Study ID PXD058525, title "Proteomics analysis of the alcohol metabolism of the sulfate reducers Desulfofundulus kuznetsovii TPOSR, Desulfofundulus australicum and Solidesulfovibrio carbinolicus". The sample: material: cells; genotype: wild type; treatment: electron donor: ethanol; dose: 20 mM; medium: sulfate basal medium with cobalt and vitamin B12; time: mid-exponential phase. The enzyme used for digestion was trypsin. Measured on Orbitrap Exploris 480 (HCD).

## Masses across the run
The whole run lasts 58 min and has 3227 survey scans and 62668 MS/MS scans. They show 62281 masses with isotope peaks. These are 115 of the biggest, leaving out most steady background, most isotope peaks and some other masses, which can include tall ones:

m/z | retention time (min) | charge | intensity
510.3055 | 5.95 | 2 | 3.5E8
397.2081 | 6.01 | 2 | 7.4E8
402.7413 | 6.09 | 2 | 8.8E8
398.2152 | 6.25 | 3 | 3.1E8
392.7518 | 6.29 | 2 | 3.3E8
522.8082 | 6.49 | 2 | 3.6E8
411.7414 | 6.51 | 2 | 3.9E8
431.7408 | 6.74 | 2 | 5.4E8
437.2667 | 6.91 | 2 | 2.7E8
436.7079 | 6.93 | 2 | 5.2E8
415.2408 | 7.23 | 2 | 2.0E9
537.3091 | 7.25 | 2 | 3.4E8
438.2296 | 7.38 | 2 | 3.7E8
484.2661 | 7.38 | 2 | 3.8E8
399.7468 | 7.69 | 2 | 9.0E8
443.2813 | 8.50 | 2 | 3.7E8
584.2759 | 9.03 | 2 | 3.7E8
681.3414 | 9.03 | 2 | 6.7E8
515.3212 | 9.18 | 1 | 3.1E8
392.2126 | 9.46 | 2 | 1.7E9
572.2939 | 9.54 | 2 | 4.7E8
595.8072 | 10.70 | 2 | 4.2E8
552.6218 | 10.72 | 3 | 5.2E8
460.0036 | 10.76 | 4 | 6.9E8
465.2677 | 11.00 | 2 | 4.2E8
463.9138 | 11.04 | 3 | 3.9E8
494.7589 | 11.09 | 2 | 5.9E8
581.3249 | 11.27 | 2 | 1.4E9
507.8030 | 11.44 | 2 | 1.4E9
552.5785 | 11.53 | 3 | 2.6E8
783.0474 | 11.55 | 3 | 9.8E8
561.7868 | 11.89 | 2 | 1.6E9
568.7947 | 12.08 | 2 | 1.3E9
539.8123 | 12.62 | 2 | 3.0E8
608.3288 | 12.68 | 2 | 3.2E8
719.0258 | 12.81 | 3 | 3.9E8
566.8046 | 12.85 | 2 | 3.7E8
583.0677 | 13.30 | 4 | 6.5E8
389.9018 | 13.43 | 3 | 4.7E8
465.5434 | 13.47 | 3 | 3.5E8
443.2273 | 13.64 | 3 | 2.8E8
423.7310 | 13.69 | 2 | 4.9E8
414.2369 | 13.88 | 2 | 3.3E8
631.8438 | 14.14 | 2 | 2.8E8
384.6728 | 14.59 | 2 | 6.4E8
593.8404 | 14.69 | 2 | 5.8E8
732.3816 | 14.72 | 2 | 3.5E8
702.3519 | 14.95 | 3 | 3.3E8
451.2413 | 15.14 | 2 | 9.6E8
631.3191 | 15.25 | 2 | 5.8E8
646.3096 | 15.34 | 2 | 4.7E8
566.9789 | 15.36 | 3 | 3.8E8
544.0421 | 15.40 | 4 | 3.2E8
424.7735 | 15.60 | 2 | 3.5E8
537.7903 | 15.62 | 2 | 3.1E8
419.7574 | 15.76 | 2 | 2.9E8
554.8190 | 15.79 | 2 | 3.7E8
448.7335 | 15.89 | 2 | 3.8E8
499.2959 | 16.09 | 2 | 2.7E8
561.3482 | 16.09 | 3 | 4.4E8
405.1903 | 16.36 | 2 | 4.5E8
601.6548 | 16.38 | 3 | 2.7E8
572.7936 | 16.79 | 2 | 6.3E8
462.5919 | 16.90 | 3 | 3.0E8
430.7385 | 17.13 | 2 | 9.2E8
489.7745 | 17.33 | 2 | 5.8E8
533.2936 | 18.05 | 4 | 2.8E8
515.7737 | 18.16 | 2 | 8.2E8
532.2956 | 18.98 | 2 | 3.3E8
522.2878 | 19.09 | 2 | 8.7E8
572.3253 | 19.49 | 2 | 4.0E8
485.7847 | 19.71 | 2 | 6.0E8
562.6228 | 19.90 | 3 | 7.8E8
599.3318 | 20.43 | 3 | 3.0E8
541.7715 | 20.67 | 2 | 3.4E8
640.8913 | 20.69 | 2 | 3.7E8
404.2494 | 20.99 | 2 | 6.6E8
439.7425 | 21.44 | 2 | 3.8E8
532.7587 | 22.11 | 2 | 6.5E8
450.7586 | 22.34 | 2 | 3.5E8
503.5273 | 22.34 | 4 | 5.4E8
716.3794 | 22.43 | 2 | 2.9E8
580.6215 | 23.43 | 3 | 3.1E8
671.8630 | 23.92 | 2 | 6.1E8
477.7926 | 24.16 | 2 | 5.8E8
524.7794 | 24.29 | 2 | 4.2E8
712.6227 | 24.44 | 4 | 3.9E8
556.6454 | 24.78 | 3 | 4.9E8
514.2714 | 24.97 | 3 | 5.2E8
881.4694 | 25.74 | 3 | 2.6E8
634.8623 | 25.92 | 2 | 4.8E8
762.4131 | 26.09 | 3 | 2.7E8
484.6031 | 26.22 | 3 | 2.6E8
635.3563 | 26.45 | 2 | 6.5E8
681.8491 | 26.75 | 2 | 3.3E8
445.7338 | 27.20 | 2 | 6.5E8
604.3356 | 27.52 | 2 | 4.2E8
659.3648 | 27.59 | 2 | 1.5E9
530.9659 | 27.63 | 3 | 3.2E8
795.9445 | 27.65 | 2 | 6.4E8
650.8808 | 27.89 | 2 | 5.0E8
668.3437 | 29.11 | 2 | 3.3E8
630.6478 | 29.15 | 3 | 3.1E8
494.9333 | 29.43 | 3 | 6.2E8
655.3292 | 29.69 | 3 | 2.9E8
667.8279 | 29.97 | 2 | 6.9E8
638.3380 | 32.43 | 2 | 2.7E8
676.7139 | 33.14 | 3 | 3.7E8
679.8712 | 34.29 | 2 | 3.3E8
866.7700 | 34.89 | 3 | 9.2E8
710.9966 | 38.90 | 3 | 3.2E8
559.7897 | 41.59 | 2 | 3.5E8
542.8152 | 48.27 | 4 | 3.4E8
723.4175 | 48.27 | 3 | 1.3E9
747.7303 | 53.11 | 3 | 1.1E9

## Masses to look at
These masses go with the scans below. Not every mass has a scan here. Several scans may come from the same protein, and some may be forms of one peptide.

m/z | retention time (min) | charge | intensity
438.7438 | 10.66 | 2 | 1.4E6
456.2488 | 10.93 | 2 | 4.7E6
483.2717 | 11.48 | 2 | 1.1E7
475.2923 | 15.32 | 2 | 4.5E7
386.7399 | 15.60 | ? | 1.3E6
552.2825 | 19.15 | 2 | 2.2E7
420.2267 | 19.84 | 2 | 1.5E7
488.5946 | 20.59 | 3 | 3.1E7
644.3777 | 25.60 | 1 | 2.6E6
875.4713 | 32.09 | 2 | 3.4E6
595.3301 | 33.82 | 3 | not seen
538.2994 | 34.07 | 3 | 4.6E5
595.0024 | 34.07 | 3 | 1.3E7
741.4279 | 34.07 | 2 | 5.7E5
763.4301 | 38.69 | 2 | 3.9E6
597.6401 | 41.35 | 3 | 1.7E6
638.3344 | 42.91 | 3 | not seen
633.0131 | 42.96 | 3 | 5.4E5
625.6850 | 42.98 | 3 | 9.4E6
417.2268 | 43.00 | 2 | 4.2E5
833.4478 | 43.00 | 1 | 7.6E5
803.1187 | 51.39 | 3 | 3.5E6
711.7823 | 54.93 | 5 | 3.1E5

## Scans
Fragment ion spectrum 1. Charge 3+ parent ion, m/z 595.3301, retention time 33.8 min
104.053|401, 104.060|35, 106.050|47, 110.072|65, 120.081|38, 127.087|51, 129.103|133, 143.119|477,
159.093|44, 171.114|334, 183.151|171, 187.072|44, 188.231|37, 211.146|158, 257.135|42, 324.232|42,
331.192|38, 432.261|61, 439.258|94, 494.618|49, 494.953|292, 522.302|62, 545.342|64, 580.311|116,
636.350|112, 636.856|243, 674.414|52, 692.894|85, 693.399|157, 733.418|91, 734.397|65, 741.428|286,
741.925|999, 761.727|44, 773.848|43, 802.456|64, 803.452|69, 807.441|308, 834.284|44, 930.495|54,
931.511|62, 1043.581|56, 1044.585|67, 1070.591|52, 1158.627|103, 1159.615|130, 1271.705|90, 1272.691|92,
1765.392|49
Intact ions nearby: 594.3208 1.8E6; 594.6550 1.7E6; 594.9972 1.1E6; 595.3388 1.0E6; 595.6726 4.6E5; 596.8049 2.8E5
Annotated peaks: 432.261 y3+ +REK, 545.342 y4+ +L, 802.456 y6+ +EQ, 931.511 y7+ +Q(deam), 1044.585 y8+ +L, 1159.615 y9+ +D, 580.311 y9++, 1272.691 y10+ +L, 636.856 y10++, 693.399 y11++ +L, 741.925 y12++ +P, 494.953 y12+++, 807.441 y13++ +M, 171.114 b2+ +AV, 129.103 y1-H2O+, 733.418 y12-NH3++, 143.119 a2+, 183.151 internal-PL-CO, 211.146 internal-PL, 324.232 internal-PLL, 439.258 internal-PLLD, 104.053 imm(M)
Peptide call: AVMPLLDLQ(deam)EQLREK
Match confidence: probable
Competing matches: -
Source protein: Polyribonucleotide nucleotidyltransferase (pnp, A0A4V0YQN0, Solidesulfovibrio carbinolicus)

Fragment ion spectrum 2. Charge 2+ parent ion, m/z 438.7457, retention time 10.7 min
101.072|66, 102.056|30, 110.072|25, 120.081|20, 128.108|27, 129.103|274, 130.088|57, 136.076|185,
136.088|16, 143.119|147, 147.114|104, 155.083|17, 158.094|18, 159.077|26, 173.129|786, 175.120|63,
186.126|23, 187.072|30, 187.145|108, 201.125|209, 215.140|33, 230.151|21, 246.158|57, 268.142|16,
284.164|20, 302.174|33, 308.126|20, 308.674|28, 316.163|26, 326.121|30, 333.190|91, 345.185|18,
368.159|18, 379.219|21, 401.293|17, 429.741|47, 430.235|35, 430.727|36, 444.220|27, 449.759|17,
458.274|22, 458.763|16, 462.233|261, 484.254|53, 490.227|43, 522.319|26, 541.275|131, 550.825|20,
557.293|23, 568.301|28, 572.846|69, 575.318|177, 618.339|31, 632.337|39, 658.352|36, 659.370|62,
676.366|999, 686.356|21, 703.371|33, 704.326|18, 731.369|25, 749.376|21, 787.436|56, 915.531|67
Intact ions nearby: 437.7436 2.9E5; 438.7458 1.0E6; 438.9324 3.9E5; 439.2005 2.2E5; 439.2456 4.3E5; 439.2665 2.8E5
Annotated peaks: 175.120 y1+ +R, 333.190 y3+ +TG, 462.233 y4+ +E, 575.318 y5+ +I, 676.366 y6+ +T, 201.125 b2+ +TV, 302.174 b3+ +T, 158.094 y1-NH3+, 316.163 y3-NH3+, 444.220 y4-H2O+, 658.352 y6-H2O+, 379.219 y7-H2O++, 284.164 b3-H2O+, 173.129 a2+, 429.741 precursor-H2O++, 430.235 precursor-NH3++, 159.077 internal-TG, 187.145 internal-TI-CO, 215.140 internal-TI, 102.056 imm(E)
Peptide call: TVTIETGR
Match confidence: secure
Competing matches: -
Source protein: Polyribonucleotide nucleotidyltransferase (pnp, A0A4V0YQN0, Solidesulfovibrio carbinolicus)

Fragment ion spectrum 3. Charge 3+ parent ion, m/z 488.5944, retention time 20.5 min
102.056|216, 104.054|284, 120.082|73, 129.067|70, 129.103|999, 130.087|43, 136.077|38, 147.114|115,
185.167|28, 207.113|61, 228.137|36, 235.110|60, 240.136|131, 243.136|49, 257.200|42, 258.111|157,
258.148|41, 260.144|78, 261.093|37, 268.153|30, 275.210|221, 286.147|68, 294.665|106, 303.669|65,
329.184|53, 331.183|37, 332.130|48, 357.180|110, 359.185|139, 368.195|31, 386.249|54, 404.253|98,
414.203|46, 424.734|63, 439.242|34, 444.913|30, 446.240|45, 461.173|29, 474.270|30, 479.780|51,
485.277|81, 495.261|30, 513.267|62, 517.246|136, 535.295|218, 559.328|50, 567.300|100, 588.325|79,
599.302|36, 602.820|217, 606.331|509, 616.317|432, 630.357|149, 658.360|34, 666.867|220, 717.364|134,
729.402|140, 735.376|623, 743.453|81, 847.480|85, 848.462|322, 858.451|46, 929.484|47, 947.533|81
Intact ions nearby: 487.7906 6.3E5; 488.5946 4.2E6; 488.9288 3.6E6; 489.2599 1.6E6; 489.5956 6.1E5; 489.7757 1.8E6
Annotated peaks: 147.114 y1+ +K, 275.210 y2+ +K, 404.253 y3+ +E, 535.295 y4+ +M, 268.153 y4++, 606.331 y5+ +A, 303.669 y5++, 735.376 y6+ +E, 368.195 y6++, 848.462 y7+ +L, 424.734 y7++, 947.533 y8+ +V, 474.270 y8++, 567.300 y10++ +GE, 602.820 y11++ +A, 666.867 y12++ +K, 444.913 y12+++, 260.144 b2+ +MK, 331.183 b3+ +A, 517.246 b5+ +GE, 616.317 b6+ +V, 729.402 b7+ +L, 858.451 b8+ +E, 929.484 b9+ +A, 129.103 y1-H2O+, 130.087 y1-NH3+, 257.200 y2-H2O+, 588.325 y5-H2O+, 294.665 y5-H2O++, 717.364 y6-H2O+, 359.185 y6-H2O++, 658.360 y12-NH3++, 129.067 internal-AG, 240.136 internal-EK-H2O, 243.136 internal-LE, 258.111 internal-AGE, 258.148 internal-EK, 261.093 internal-ME, 332.130 internal-EAM, 357.180 internal-AGEV, 461.173 internal-EAME, 102.056 imm(E), 104.054 imm(M)
Peptide call: MKAGEVLEAMEKK
Match confidence: secure
Competing matches: -
Source protein: Polyribonucleotide nucleotidyltransferase (pnp, A0A4V0YQN0, Solidesulfovibrio carbinolicus)

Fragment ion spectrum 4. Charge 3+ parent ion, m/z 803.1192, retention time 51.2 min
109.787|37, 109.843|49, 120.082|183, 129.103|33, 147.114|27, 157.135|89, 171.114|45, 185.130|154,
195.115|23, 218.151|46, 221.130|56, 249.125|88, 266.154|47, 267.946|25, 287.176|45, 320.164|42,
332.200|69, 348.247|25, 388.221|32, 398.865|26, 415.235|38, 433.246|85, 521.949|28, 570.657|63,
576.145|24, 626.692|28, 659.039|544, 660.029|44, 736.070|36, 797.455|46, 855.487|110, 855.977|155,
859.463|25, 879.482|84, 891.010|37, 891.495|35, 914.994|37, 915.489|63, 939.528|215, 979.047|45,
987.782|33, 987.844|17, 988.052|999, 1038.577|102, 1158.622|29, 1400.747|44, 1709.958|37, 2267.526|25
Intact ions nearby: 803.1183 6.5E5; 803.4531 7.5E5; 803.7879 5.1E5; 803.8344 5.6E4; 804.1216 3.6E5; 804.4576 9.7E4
Annotated peaks: 147.114 y1+ +K, 218.151 y2+ +A, 859.463 y8+, 1158.622 y11+ +EAV, 1400.747 y13+ +EL, 1709.958 y16+ +PLV, 855.487 y16++, 939.528 y18++ +PA, 988.052 y19++ +P, 1038.577 y20++ +T, 185.130 b2+ +IA, 332.200 b3+ +F, 433.246 b4+ +T, 129.103 y1-H2O+, 979.047 y19-H2O++, 415.235 b4-H2O+, 157.135 a2+, 171.114 internal-AV, 195.115 internal-PP, 221.130 internal-FT-CO, 249.125 internal-FT, 266.154 internal-PPA, 320.164 internal-AFT, 120.082 imm(F)
Peptide call: IAFTPPAPLVELEAVVREAGEAK
Match confidence: secure
Competing matches: -
Source protein: Polyribonucleotide nucleotidyltransferase (pnp, A0A4V0YQN0, Solidesulfovibrio carbinolicus)

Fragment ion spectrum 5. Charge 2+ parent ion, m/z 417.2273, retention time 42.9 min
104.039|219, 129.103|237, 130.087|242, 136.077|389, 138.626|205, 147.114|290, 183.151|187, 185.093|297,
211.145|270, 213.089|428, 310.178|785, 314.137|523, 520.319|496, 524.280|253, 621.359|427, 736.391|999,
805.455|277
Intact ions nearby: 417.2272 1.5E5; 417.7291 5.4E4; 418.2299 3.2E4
Annotated peaks: 147.114 y1+ +K, 310.178 y2+ +Y, 520.319 y4+ +PI, 621.359 y5+ +T, 736.391 y6+ +D, 213.089 b2+ +PD, 314.137 b3+ +T, 524.280 b5+ +PI, 129.103 y1-H2O+, 130.087 y1-NH3+, 185.093 a2+, 183.151 internal-PI-CO, 211.145 internal-PI, 136.077 imm(Y)
Peptide call: PDTPIYK
Match confidence: secure
Competing matches: -
Source protein: Polyribonucleotide nucleotidyltransferase (pnp, A0A4V0YQN0, Solidesulfovibrio carbinolicus)

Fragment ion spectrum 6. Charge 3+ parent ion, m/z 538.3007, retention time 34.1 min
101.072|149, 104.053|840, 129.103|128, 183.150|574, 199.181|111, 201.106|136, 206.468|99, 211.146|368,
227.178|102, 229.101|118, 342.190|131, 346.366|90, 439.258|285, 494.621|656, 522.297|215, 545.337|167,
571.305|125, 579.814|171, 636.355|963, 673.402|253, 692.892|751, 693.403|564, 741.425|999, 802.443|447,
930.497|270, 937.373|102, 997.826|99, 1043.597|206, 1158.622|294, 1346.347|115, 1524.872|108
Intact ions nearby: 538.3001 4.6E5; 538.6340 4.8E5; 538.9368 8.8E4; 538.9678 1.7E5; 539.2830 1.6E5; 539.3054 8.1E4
Annotated peaks: 545.337 y4+, 673.402 y5+ +Q, 802.443 y6+ +E, 930.497 y7+ +Q, 1043.597 y8+ +L, 522.297 y8++, 1158.622 y9+ +D, 579.814 y9++, 636.355 y10++ +L, 692.892 y11++ +L, 741.425 y12++ +P, 494.621 y12+++, 229.101 b2+ +MP, 342.190 b3+ +L, 129.103 y1-H2O+, 571.305 y9-NH3++, 201.106 a2+, 183.150 internal-PL-CO, 199.181 internal-LL-CO, 211.146 internal-PL, 227.178 internal-LL, 439.258 internal-PLLD, 101.072 imm(Q), 104.053 imm(M)
Peptide call: MPLLDLQEQLREK
Match confidence: secure
Competing matches: -
Source protein: Polyribonucleotide nucleotidyltransferase (pnp, A0A4V0YQN0, Solidesulfovibrio carbinolicus)

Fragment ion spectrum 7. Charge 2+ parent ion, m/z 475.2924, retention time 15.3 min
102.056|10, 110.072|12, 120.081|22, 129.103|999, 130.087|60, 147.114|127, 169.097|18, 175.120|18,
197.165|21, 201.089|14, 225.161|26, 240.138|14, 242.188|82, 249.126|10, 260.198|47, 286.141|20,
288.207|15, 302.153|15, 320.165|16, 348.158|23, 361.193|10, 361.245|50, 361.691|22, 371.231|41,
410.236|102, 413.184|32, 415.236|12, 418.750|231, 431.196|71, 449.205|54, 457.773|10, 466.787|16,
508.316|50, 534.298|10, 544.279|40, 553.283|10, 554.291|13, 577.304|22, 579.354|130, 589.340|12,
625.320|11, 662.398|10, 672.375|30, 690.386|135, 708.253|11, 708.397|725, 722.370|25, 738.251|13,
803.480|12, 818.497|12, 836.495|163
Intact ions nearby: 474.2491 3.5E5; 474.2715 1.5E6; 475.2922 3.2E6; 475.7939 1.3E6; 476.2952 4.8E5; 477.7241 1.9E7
Annotated peaks: 147.114 y1+ +K, 260.198 y2+ +I, 361.245 y3+ +T, 508.316 y4+ +F, 579.354 y5+ +A, 708.397 y6+ +E, 836.495 y7+ +K, 418.750 y7++, 242.188 b2+ +LK, 371.231 b3+ +E, 589.340 b5+ +AF, 690.386 b6+ +T, 129.103 y1-H2O+, 130.087 y1-NH3+, 410.236 y7-NH3++, 225.161 b2-NH3+, 672.375 b6-H2O+, 201.089 internal-EA, 249.126 internal-FT, 302.153 internal-AFT-H2O, 320.165 internal-AFT, 348.158 internal-EAF, 449.205 internal-EAFT, 102.056 imm(E), 120.081 imm(F)
Peptide call: LKEAFTIK
Match confidence: secure
Competing matches: -
Source protein: Polyribonucleotide nucleotidyltransferase (pnp, A0A4V0YQN0, Solidesulfovibrio carbinolicus)

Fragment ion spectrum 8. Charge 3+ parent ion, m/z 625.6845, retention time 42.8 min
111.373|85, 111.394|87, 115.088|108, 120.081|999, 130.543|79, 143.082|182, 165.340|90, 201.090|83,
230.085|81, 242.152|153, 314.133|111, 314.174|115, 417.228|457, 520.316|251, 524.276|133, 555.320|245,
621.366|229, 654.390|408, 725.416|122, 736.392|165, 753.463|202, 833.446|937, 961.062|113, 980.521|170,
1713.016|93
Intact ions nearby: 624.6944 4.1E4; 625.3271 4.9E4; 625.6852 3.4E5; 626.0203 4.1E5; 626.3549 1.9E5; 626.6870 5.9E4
Compared with scan 5, this peptide measures about 1041.59 Da heavier. The two peak together, so the shorter may have broken off the longer in the ion source. The peaks in common include scan 5's y4+, y5+ and y6+.
Annotated peaks: 520.316 y4+, 621.366 y5+ +T, 736.392 y6+ +D, 833.446 y7+ +P, 417.228 y7++, 980.521 y8+ +F, 143.082 b2+ +AA, 242.152 b3+ +V, 555.320 b6+ +LEA, 654.390 b7+ +V, 753.463 b8+ +V, 115.088 a2+, 201.090 internal-EA, 314.174 internal-LEA, 524.276 internal-PDTPI, 120.081 imm(F)
Peptide call: AAVLEAVVAAFPDTPIYK
Match confidence: secure
Competing matches: -
Source protein: Polyribonucleotide nucleotidyltransferase (pnp, A0A4V0YQN0, Solidesulfovibrio carbinolicus)

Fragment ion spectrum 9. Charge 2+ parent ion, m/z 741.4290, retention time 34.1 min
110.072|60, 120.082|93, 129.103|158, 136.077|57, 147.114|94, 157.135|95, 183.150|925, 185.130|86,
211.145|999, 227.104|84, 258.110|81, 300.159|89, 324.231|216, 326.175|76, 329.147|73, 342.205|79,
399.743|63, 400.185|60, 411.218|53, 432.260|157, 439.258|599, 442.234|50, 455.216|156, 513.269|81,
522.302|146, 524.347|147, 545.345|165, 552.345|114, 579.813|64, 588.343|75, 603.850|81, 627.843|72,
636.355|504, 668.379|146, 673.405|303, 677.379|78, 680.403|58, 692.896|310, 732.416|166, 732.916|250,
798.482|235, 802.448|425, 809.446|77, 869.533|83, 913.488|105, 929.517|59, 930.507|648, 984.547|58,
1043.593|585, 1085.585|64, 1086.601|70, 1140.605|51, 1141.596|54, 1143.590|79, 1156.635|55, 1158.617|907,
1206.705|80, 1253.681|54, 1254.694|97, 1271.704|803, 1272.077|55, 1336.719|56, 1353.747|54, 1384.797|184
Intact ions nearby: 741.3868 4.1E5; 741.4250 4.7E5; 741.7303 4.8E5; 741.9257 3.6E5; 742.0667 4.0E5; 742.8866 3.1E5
Against scan 6, this peptide measures about 131.04 Da lighter. The two peak together, so the shorter may have broken off the longer in the ion source. The peaks in common include that scan's y6+, y7+, y8+, y8++, y9+, y9++, y10++ and y11++.
Annotated peaks: 147.114 y1+ +K, 432.260 y3+ +RE, 545.345 y4+ +L, 673.405 y5+ +Q, 802.448 y6+ +E, 930.507 y7+ +Q, 1043.593 y8+ +L, 522.302 y8++, 1158.617 y9+ +D, 579.813 y9++, 1271.704 y10+ +L, 636.355 y10++, 1384.797 y11+ +L, 692.896 y11++, 211.145 b2+ +PL, 324.231 b3+ +L, 439.258 b4+ +D, 552.345 b5+ +L, 680.403 b6+ +Q, 809.446 b7+ +E, 603.850 b10++ +QLR, 668.379 b11++ +E, 129.103 y1-H2O+, 913.488 y7-NH3+, 1140.605 y9-H2O+, 1141.596 y9-NH3+, 627.843 y10-NH3++, 183.150 a2+, 524.347 a5+, 732.416 precursor-H2O++, 732.916 precursor-NH3++, 258.110 internal-QE, 342.205 internal-LLD
Peptide call: PLLDLQEQLREK
Match confidence: secure
Competing matches: -
Source protein: Polyribonucleotide nucleotidyltransferase (pnp, A0A4V0YQN0, Solidesulfovibrio carbinolicus)

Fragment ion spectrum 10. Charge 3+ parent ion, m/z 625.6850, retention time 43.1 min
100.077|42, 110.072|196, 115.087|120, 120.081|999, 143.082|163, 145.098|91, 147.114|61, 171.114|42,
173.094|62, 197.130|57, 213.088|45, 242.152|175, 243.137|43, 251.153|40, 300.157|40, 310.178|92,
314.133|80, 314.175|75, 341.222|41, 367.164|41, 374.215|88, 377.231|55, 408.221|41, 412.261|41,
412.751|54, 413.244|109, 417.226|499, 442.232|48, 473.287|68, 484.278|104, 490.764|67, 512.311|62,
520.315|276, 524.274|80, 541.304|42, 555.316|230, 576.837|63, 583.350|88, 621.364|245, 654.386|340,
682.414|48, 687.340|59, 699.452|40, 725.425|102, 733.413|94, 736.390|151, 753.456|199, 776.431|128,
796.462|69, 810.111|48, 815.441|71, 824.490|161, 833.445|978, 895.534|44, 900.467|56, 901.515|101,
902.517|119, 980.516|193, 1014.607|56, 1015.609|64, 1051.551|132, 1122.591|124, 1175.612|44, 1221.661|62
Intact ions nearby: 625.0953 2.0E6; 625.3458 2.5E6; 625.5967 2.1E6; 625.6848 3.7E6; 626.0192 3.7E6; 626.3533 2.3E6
The same precursor as scan 8 and at about the same time. Shared peaks include scan 8's b7+, b8+, y4+, y5+, y6+, y7+, y7++ and y8+.
Annotated peaks: 147.114 y1+ +K, 310.178 y2+ +Y, 520.315 y4+ +PI, 621.364 y5+ +T, 736.390 y6+ +D, 833.445 y7+ +P, 417.226 y7++, 980.516 y8+ +F, 490.764 y8++, 1051.551 y9+ +A, 1122.591 y10+ +A, 1221.661 y11+ +V, 143.082 b2+ +AA, 242.152 b3+ +V, 484.278 b5+ +LE, 555.316 b6+ +A, 654.386 b7+ +V, 753.456 b8+ +V, 824.490 b9+ +A, 895.534 b10+ +A, 815.441 y7-H2O+, 408.221 y7-H2O++, 115.087 a2+, 171.114 internal-AV, 213.088 internal-PD, 243.137 internal-LE, 300.157 internal-EAV, 314.175 internal-LEA, 341.222 internal-AVVA, 413.244 internal-AVLE, 524.274 internal-PDTPI, 687.340 internal-PDTPIY, 120.081 imm(F)
Peptide call: AAVLEAVVAAFPDTPIYK
Match confidence: secure
Competing matches: -
Source protein: Polyribonucleotide nucleotidyltransferase (pnp, A0A4V0YQN0, Solidesulfovibrio carbinolicus)
Probably mixed in: ATESIFRELDAIHLSDLLVQAR (4+, m/z 625.09): 173.094 b2+, 374.215 y3+, 473.287 y4+, 699.452 y6+, 901.515 y8+

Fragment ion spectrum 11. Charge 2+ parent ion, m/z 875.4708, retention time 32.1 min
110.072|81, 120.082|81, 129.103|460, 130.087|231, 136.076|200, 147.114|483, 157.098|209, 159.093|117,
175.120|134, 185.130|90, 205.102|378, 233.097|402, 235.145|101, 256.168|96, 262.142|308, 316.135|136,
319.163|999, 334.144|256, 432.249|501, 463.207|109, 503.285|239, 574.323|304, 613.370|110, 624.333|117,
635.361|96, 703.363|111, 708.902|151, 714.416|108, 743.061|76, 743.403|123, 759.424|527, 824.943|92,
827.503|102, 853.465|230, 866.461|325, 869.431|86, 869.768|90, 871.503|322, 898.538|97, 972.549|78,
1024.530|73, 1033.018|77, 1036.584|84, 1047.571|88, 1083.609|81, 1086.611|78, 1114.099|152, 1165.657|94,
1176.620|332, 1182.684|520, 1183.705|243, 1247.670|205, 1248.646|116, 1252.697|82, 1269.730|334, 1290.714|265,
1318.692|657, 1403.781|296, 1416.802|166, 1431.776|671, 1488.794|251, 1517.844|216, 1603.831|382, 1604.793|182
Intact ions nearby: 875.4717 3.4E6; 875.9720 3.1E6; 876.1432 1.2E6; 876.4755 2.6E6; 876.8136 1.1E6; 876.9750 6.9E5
Annotated peaks: 147.114 y1+ +K, 262.142 y2+ +D, 319.163 y3+ +G, 432.249 y4+ +I, 503.285 y5+ +A, 574.323 y6+ +A, 703.363 y7+ +E, 972.549 y9+ +RL, 1182.684 y11+ +PI, 1269.730 y12+ +S, 635.361 y12++, 1416.802 y13+ +F, 708.902 y13++, 1517.844 y14+ +T, 759.424 y14++, 824.943 y15++ +M, 233.097 b2+ +TM, 334.144 b3+ +T, 1047.571 b9+, 1176.620 b10+ +E, 1247.670 b11+ +A, 624.333 b11++, 1318.692 b12+ +A, 1431.776 b13+ +I, 1488.794 b14+ +G, 1603.831 b15+ +D, 129.103 y1-H2O+, 130.087 y1-NH3+, 1165.657 y11-NH3+, 1252.697 y12-NH3+, 316.135 b3-H2O+, 463.207 b4-H2O+, 205.102 a2+, 1403.781 a13+, 866.461 precursor-H2O++, 185.130 internal-AI, 256.168 internal-AAI, 120.082 imm(F)
Peptide call: TMTFSPIRLEAAIGDK
Match confidence: secure
Competing matches: -
Source protein: Polyribonucleotide nucleotidyltransferase (pnp, A0A4V0YQN0, Solidesulfovibrio carbinolicus)

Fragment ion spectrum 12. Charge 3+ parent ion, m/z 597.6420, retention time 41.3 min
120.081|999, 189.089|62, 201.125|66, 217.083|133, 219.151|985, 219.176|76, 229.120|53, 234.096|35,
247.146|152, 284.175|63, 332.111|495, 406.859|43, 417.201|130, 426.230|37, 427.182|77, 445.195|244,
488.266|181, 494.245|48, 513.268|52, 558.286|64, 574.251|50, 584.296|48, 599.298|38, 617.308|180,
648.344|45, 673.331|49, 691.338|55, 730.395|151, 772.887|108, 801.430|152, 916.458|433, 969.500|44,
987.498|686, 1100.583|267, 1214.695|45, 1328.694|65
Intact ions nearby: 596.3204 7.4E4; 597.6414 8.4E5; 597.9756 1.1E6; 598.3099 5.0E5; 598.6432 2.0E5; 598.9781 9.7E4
Annotated peaks: 284.175 y2+ +HK, 488.266 y4+ +FG, 617.308 y5+ +E, 730.395 y6+ +L, 801.430 y7+ +A, 916.458 y8+ +D, 987.498 y9+ +A, 1100.583 y10+ +L, 1328.694 y12+ +DL, 772.887 y14++ +SE, 247.146 b2+ +FV, 691.338 b6+, 599.298 y5-H2O+, 673.331 b6-H2O+, 219.151 a2+, 189.089 internal-SE-CO, 201.125 internal-DL-CO, 217.083 internal-SE, 229.120 internal-DL, 332.111 internal-SED, 445.195 internal-SEDL, 120.081 imm(F)
Peptide call: FVSEDLLADALEFGHK
Match confidence: secure
Competing matches: -
Source protein: Polyribonucleotide nucleotidyltransferase (pnp, A0A4V0YQN0, Solidesulfovibrio carbinolicus)

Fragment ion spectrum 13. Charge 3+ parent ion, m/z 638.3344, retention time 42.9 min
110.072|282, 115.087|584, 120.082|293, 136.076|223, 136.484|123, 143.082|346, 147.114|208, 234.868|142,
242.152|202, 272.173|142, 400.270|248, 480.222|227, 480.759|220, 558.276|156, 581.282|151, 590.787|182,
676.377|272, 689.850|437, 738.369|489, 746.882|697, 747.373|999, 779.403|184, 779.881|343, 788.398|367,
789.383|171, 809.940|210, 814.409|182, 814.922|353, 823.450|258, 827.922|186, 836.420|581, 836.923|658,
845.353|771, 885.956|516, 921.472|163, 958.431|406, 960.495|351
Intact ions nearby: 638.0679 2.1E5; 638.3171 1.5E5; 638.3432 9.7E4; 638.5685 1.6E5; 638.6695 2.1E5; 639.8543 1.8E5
Annotated peaks: none
Peptide call: unknown

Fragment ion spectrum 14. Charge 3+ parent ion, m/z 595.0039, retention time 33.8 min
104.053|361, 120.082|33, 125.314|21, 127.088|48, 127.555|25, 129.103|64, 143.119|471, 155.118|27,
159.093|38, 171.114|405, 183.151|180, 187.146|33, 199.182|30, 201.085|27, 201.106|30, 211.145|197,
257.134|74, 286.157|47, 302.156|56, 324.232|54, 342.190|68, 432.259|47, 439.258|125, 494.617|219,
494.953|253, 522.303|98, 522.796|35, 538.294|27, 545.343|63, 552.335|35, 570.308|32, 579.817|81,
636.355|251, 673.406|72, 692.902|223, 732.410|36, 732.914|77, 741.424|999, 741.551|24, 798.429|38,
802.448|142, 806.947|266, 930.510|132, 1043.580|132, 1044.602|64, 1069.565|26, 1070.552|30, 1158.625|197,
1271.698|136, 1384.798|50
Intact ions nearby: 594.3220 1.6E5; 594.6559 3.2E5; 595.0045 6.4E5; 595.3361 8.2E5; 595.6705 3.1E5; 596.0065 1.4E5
Relative to scan 1, this peptide measures about 0.98 Da lighter. Shared peaks include that scan's b2+, y3+, y4+ and y6+. Shifted by that mass, divided by the ion's charge: that scan's y9+ to 1158.625, y9++ to 579.817, y10+ to 1271.698, y10++ to 636.355, y11++ to 692.902.
Annotated peaks: 432.259 y3+ +REK, 545.343 y4+ +L, 673.406 y5+ +Q, 802.448 y6+ +E, 930.510 y7+ +Q, 1043.580 y8+ +L, 522.303 y8++, 1158.625 y9+ +D, 579.817 y9++, 1271.698 y10+ +L, 636.355 y10++, 1384.798 y11+ +L, 692.902 y11++, 741.424 y12++ +P, 494.617 y12+++, 806.947 y13++ +M, 171.114 b2+ +AV, 302.156 b3+ +M, 129.103 y1-H2O+, 732.410 y12-H2O++, 732.914 y12-NH3++, 798.429 y13-NH3++, 143.119 a2+, 183.151 internal-PL-CO, 211.145 internal-PL, 324.232 internal-PLL, 342.190 internal-MPL, 439.258 internal-PLLD, 104.053 imm(M), 494.953 y12+++ 13C
Peptide call: AVMPLLDLQEQLREK
Match confidence: secure
Competing matches: -
Source protein: Polyribonucleotide nucleotidyltransferase (pnp, A0A4V0YQN0, Solidesulfovibrio carbinolicus)

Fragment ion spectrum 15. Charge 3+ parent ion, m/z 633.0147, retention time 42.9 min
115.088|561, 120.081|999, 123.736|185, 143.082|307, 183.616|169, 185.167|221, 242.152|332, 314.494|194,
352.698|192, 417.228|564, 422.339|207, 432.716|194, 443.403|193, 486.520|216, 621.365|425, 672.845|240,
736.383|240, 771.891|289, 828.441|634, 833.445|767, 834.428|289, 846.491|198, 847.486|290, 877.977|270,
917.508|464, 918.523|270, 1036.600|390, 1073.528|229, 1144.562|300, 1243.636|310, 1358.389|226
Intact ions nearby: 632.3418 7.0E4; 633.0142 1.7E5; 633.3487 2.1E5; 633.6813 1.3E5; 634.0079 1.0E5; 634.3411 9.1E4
Annotated peaks: none
Peptide call: no confident match

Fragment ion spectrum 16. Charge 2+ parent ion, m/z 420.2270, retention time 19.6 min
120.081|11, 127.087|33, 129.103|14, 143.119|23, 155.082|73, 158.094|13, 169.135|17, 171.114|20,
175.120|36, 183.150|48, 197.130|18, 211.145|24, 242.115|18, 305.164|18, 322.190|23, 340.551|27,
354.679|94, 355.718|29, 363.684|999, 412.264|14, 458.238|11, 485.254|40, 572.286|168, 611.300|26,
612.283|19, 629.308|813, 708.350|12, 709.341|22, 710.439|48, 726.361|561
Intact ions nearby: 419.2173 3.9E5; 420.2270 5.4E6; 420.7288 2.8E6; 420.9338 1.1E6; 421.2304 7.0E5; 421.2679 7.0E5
Annotated peaks: 175.120 y1+ +R, 322.190 y2+ +F, 485.254 y3+ +Y, 572.286 y4+ +S, 629.308 y5+ +G, 726.361 y6+ +P, 363.684 y6++, 211.145 b2+ +IP, 158.094 y1-NH3+, 305.164 y2-NH3+, 611.300 y5-H2O+, 612.283 y5-NH3+, 708.350 y6-H2O+, 709.341 y6-NH3+, 354.679 y6-H2O++, 183.150 a2+, 127.087 internal-PG-CO, 155.082 internal-PG, 242.115 internal-PGS, 120.081 imm(F)
Peptide call: IPGSYFR
Match confidence: secure
Competing matches: -
Source protein: Polyribonucleotide nucleotidyltransferase (pnp, A0A4V0YQN0, Solidesulfovibrio carbinolicus)

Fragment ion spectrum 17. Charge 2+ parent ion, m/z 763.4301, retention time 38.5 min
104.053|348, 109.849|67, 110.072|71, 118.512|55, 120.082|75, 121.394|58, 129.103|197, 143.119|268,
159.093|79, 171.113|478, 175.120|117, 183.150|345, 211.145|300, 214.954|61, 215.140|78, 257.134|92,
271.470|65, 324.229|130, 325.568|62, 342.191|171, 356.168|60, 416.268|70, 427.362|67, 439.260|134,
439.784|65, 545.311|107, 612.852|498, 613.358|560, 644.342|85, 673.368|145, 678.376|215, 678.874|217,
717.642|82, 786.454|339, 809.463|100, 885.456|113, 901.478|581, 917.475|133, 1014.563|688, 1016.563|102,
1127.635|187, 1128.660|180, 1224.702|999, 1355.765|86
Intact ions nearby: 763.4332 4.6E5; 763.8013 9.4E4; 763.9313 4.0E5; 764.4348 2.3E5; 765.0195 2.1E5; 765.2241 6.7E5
Against scan 14, this peptide measures about 257.14 Da lighter. The peaks in common include scan 14's b2+. Moved by the same mass: scan 14's y3+ to 175.120 (y1+ here), y5+ to 416.268 (y3+ here), y6+ to 545.311 (y4+ here), y7+ to 673.368 (y5+ here), y8+ to 786.454 (y6+ here).
Annotated peaks: 175.120 y1+ +R, 416.268 y3+ +QL, 545.311 y4+ +E, 673.368 y5+ +Q, 786.454 y6+ +L, 901.478 y7+ +D, 1014.563 y8+ +L, 1127.635 y9+ +L, 1224.702 y10+ +P, 612.852 y10++, 1355.765 y11+ +M, 678.376 y11++, 171.113 b2+ +AV, 143.119 a2+, 183.150 internal-PL-CO, 211.145 internal-PL, 324.229 internal-PLL, 439.260 internal-PLLD, 104.053 imm(M), 613.358 y10++ 13C, 678.874 y11++ 13C
Peptide call: AVMPLLDLQEQLR
Match confidence: secure
Competing matches: -
Source protein: Polyribonucleotide nucleotidyltransferase (pnp, A0A4V0YQN0, Solidesulfovibrio carbinolicus)

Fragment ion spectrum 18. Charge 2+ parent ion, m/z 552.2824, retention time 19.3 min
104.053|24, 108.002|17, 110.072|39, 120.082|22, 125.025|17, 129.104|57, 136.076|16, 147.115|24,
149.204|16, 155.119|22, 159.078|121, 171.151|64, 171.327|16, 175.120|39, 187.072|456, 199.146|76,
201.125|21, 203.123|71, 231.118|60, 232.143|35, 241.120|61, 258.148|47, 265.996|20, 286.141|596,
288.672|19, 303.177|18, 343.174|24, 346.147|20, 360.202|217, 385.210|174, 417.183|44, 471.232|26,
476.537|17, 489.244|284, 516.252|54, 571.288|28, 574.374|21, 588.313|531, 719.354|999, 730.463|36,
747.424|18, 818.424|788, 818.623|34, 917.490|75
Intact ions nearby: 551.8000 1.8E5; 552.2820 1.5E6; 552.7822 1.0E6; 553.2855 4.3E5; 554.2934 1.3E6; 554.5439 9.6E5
Annotated peaks: 175.120 y1+ +R, 232.143 y2+ +G, 303.177 y3+ +A, 360.202 y4+ +G, 489.244 y5+ +E, 588.313 y6+ +V, 719.354 y7+ +M, 818.424 y8+ +V, 917.490 y9+ +V, 187.072 b2+ +DA, 286.141 b3+ +V, 385.210 b4+ +V, 516.252 b5+ +M, 343.174 y4-NH3+, 471.232 y5-H2O+, 571.288 y6-NH3+, 159.078 a2+, 258.148 a3+, 171.151 internal-VV-CO, 199.146 internal-VV, 203.123 internal-VM-CO, 231.118 internal-VM, 417.183 internal-MVEG, 104.053 imm(M)
Peptide call: DAVVMVEGAGR
Match confidence: secure
Competing matches: -
Source protein: Polyribonucleotide nucleotidyltransferase (pnp, A0A4V0YQN0, Solidesulfovibrio carbinolicus)

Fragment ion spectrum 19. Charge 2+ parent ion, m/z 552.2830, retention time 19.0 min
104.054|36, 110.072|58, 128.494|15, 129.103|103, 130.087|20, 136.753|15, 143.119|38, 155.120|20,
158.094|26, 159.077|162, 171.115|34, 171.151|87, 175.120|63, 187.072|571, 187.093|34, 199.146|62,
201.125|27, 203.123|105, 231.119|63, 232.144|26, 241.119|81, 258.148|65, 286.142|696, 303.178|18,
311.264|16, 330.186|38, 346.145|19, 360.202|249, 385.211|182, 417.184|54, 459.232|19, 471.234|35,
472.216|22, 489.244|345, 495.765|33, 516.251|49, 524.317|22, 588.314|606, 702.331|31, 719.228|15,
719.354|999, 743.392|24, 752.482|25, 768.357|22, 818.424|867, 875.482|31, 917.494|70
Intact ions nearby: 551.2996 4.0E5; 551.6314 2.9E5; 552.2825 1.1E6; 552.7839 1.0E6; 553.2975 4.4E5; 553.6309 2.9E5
The same precursor as scan 18 and at about the same time. Shared peaks include scan 18's y2+, y3+, y4+, y5+, y6+, y7+, y8+ and y9+.
Annotated peaks: 175.120 y1+ +R, 232.144 y2+ +G, 303.178 y3+ +A, 360.202 y4+ +G, 489.244 y5+ +E, 588.314 y6+ +V, 719.354 y7+ +M, 818.424 y8+ +V, 917.494 y9+ +V, 187.072 b2+ +DA, 286.142 b3+ +V, 385.211 b4+ +V, 516.251 b5+ +M, 158.094 y1-NH3+, 471.234 y5-H2O+, 472.216 y5-NH3+, 702.331 y7-NH3+, 159.077 a2+, 258.148 a3+, 143.119 internal-AV-CO, 171.115 internal-AV, 171.151 internal-VV-CO, 199.146 internal-VV, 203.123 internal-VM-CO, 231.119 internal-VM, 330.186 internal-VVM, 417.184 internal-MVEG, 459.232 internal-VMVE, 104.054 imm(M)
Peptide call: DAVVMVEGAGR
Match confidence: secure
Competing matches: -
Source protein: Polyribonucleotide nucleotidyltransferase (pnp, A0A4V0YQN0, Solidesulfovibrio carbinolicus)

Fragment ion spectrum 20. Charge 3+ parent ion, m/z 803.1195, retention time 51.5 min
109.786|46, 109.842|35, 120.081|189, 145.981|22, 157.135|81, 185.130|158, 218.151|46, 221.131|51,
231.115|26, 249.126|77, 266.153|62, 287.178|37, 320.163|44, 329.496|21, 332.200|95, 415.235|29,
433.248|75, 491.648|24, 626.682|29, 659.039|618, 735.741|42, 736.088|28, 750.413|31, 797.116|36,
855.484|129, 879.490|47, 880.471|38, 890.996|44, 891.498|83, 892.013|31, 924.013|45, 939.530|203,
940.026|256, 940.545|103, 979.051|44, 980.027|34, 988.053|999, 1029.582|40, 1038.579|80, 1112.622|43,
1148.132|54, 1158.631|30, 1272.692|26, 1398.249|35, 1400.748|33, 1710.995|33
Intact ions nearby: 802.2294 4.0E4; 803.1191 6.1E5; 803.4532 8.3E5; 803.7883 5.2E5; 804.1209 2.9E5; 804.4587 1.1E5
The same precursor as scan 4 and at about the same time. The peaks in common include that scan's b4+, y2+, y11+, y13+, y16++, y18++, y19++ and y20++.
Annotated peaks: 218.151 y2+ +AK, 1029.582 y10+, 1158.631 y11+ +E, 1400.748 y13+ +EL, 750.413 y14++ +V, 855.484 y16++ +PL, 890.996 y17++ +A, 939.530 y18++ +P, 988.053 y19++ +P, 1038.579 y20++ +T, 185.130 b2+ +IA, 332.200 b3+ +F, 433.248 b4+ +T, 979.051 y19-H2O++, 415.235 b4-H2O+, 157.135 a2+, 797.116 precursor-H2O+++, 221.131 internal-FT-CO, 231.115 internal-FT-H2O, 249.126 internal-FT, 266.153 internal-PPA, 320.163 internal-AFT, 120.081 imm(F), 891.498 y17++ 13C, 940.026 y18++ 13C
Peptide call: IAFTPPAPLVELEAVVREAGEAK
Match confidence: secure
Competing matches: -
Source protein: Polyribonucleotide nucleotidyltransferase (pnp, A0A4V0YQN0, Solidesulfovibrio carbinolicus)

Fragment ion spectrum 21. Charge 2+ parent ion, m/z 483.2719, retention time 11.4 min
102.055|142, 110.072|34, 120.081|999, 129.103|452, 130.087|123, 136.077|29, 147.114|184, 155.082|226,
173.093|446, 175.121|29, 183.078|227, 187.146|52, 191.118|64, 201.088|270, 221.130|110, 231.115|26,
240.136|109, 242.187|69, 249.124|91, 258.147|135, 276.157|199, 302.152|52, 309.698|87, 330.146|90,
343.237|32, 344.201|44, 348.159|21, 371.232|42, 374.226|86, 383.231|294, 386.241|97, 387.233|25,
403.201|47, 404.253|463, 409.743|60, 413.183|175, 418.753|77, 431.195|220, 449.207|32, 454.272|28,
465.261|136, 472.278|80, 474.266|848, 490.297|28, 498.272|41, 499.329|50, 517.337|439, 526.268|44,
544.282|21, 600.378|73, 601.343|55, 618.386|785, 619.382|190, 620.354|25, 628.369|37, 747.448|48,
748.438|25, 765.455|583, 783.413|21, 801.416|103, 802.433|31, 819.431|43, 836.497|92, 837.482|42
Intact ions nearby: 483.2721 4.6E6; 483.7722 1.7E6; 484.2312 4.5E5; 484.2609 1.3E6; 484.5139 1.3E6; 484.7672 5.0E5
Annotated peaks: 147.114 y1+ +K, 276.157 y2+ +E, 404.253 y3+ +K, 517.337 y4+ +I, 618.386 y5+ +T, 309.698 y5++, 765.455 y6+ +F, 383.231 y6++, 836.497 y7+ +A, 418.753 y7++, 201.088 b2+ +EA, 348.159 b3+ +F, 449.207 b4+ +T, 819.431 b7+ +IKE, 129.103 y1-H2O+, 130.087 y1-NH3+, 258.147 y2-H2O+, 386.241 y3-H2O+, 499.329 y4-H2O+, 600.378 y5-H2O+, 747.448 y6-H2O+, 374.226 y6-H2O++, 409.743 y7-H2O++, 183.078 b2-H2O+, 330.146 b3-H2O+, 431.195 b4-H2O+, 544.282 b5-H2O+, 801.416 b7-H2O+, 102.055 a1+, 173.093 a2+, 474.266 precursor-H2O++, 221.130 internal-FT-CO, 231.115 internal-FT-H2O, 242.187 internal-IK, 249.124 internal-FT, 343.237 internal-TIK, 371.232 internal-IKE, 472.278 internal-TIKE, 120.081 imm(F)
Peptide call: EAFTIKEK
Match confidence: secure
Competing matches: -
Source protein: Polyribonucleotide nucleotidyltransferase (pnp, A0A4V0YQN0, Solidesulfovibrio carbinolicus)

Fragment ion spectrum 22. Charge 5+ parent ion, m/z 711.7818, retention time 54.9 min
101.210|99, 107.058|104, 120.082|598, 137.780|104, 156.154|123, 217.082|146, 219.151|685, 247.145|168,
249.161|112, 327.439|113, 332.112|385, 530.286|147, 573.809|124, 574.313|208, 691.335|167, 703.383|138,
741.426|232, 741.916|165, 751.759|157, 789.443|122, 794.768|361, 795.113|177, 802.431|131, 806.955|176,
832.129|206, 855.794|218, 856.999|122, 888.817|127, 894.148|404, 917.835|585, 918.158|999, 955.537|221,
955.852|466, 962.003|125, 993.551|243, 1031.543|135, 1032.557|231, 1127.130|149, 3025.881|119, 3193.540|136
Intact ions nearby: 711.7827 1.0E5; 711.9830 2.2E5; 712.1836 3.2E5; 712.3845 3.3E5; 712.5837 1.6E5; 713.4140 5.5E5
Against scan 14, this peptide measures about 1771.88 Da heavier. Recurring here: scan 14's y6+, y12++ and y13++.
Annotated peaks: 802.431 y6+, 741.426 y12++, 806.955 y13++ +M, 832.129 y21+++, 855.794 y22+++ +A, 894.148 y23+++ +D, 917.835 y24+++ +A, 955.537 y25+++ +L, 1031.543 y27+++ +DL, 247.145 b2+ +FV, 691.335 b6+, 219.151 a2+, 332.112 internal-SED, 120.082 imm(F)
Peptide call: FVSEDLLADALEFGHKAVMPLLDLQEQLREK
Match confidence: probable
Competing matches: -
Source protein: Polyribonucleotide nucleotidyltransferase (pnp, A0A4V0YQN0, Solidesulfovibrio carbinolicus)

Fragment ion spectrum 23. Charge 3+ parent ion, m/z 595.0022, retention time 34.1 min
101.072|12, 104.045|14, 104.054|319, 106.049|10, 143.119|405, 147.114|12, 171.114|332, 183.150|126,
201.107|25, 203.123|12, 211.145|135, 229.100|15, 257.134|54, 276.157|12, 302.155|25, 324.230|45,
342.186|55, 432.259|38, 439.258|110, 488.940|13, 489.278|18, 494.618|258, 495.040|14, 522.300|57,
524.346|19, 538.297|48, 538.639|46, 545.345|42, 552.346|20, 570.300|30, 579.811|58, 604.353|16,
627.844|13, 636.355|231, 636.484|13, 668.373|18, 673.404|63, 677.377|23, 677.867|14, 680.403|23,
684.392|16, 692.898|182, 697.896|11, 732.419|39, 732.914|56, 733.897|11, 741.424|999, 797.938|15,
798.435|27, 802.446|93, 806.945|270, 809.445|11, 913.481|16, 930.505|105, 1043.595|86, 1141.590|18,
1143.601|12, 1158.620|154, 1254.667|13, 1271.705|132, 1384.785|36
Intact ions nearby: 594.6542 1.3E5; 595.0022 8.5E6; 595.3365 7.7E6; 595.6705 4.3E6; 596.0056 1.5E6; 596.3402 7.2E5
The same precursor as scan 14 and at about the same time. Shared peaks include scan 14's y9++, y10+, y10++, y11+, y11++, y12++, y12+++ and y13++.
Annotated peaks: 147.114 y1+ +K, 276.157 y2+ +E, 432.259 y3+ +R, 545.345 y4+ +L, 673.404 y5+ +Q, 802.446 y6+ +E, 930.505 y7+ +Q, 1043.595 y8+ +L, 522.300 y8++, 1158.620 y9+ +D, 579.811 y9++, 1271.705 y10+ +L, 636.355 y10++, 1384.785 y11+ +L, 692.898 y11++, 741.424 y12++ +P, 494.618 y12+++, 806.945 y13++ +M, 538.297 y13+++, 171.114 b2+ +AV, 302.155 b3+ +M, 913.481 y7-NH3+, 1141.590 y9-NH3+, 1254.667 y10-NH3+, 627.844 y10-NH3++, 732.419 y12-H2O++, 732.914 y12-NH3++, 797.938 y13-H2O++, 798.435 y13-NH3++, 143.119 a2+, 183.150 internal-PL-CO, 201.107 internal-MP-CO, 211.145 internal-PL, 229.100 internal-MP, 324.230 internal-PLL, 342.186 internal-MPL, 439.258 internal-PLLD, 552.346 internal-PLLDL, 680.403 internal-PLLDLQ, 101.072 imm(Q), 104.054 imm(M)
Peptide call: AVMPLLDLQEQLREK
Match confidence: secure
Competing matches: -
Source protein: Polyribonucleotide nucleotidyltransferase (pnp, A0A4V0YQN0, Solidesulfovibrio carbinolicus)

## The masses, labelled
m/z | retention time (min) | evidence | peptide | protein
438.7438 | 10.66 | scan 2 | TVTIETGR | pnp
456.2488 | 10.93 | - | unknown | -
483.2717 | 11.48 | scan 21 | EAFTIKEK | pnp
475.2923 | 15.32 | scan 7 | LKEAFTIK | pnp
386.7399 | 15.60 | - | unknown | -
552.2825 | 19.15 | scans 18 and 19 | DAVVMVEGAGR | pnp
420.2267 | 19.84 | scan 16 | IPGSYFR | pnp
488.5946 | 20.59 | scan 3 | MKAGEVLEAMEKK | pnp
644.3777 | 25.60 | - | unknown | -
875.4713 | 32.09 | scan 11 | TMTFSPIRLEAAIGDK | pnp
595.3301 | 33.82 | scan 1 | AVMPLLDLQ(deam)EQLREK | pnp
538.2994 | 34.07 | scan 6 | MPLLDLQEQLREK | pnp
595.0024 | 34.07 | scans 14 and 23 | AVMPLLDLQEQLREK | pnp
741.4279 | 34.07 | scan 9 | PLLDLQEQLREK | pnp
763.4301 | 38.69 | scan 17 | AVMPLLDLQEQLR | pnp
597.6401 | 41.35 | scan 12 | FVSEDLLADALEFGHK | pnp
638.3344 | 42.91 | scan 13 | unknown | -
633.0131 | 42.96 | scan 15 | unknown | -
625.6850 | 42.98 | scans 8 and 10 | AAVLEAVVAAFPDTPIYK | pnp
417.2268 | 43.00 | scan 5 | PDTPIYK | pnp
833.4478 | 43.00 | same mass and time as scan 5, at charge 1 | PDTPIYK | pnp
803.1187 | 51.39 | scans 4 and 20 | IAFTPPAPLVELEAVVREAGEAK | pnp
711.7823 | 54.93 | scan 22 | FVSEDLLADALEFGHKAVMPLLDLQEQLREK | pnp

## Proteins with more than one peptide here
- Scans 1, 2, 3, 4, 5, 6, 7, 8, 9, 10, 11, 12, 14, 16, 17, 18, 19, 20, 21, 22 and 23: 16 peptides of Polyribonucleotide nucleotidyltransferase (pnp, A0A4V0YQN0, Solidesulfovibrio carbinolicus). These scans cover residues 2-25, 75-81, 188-229, 235-267 and 279-309 of its 749 residues.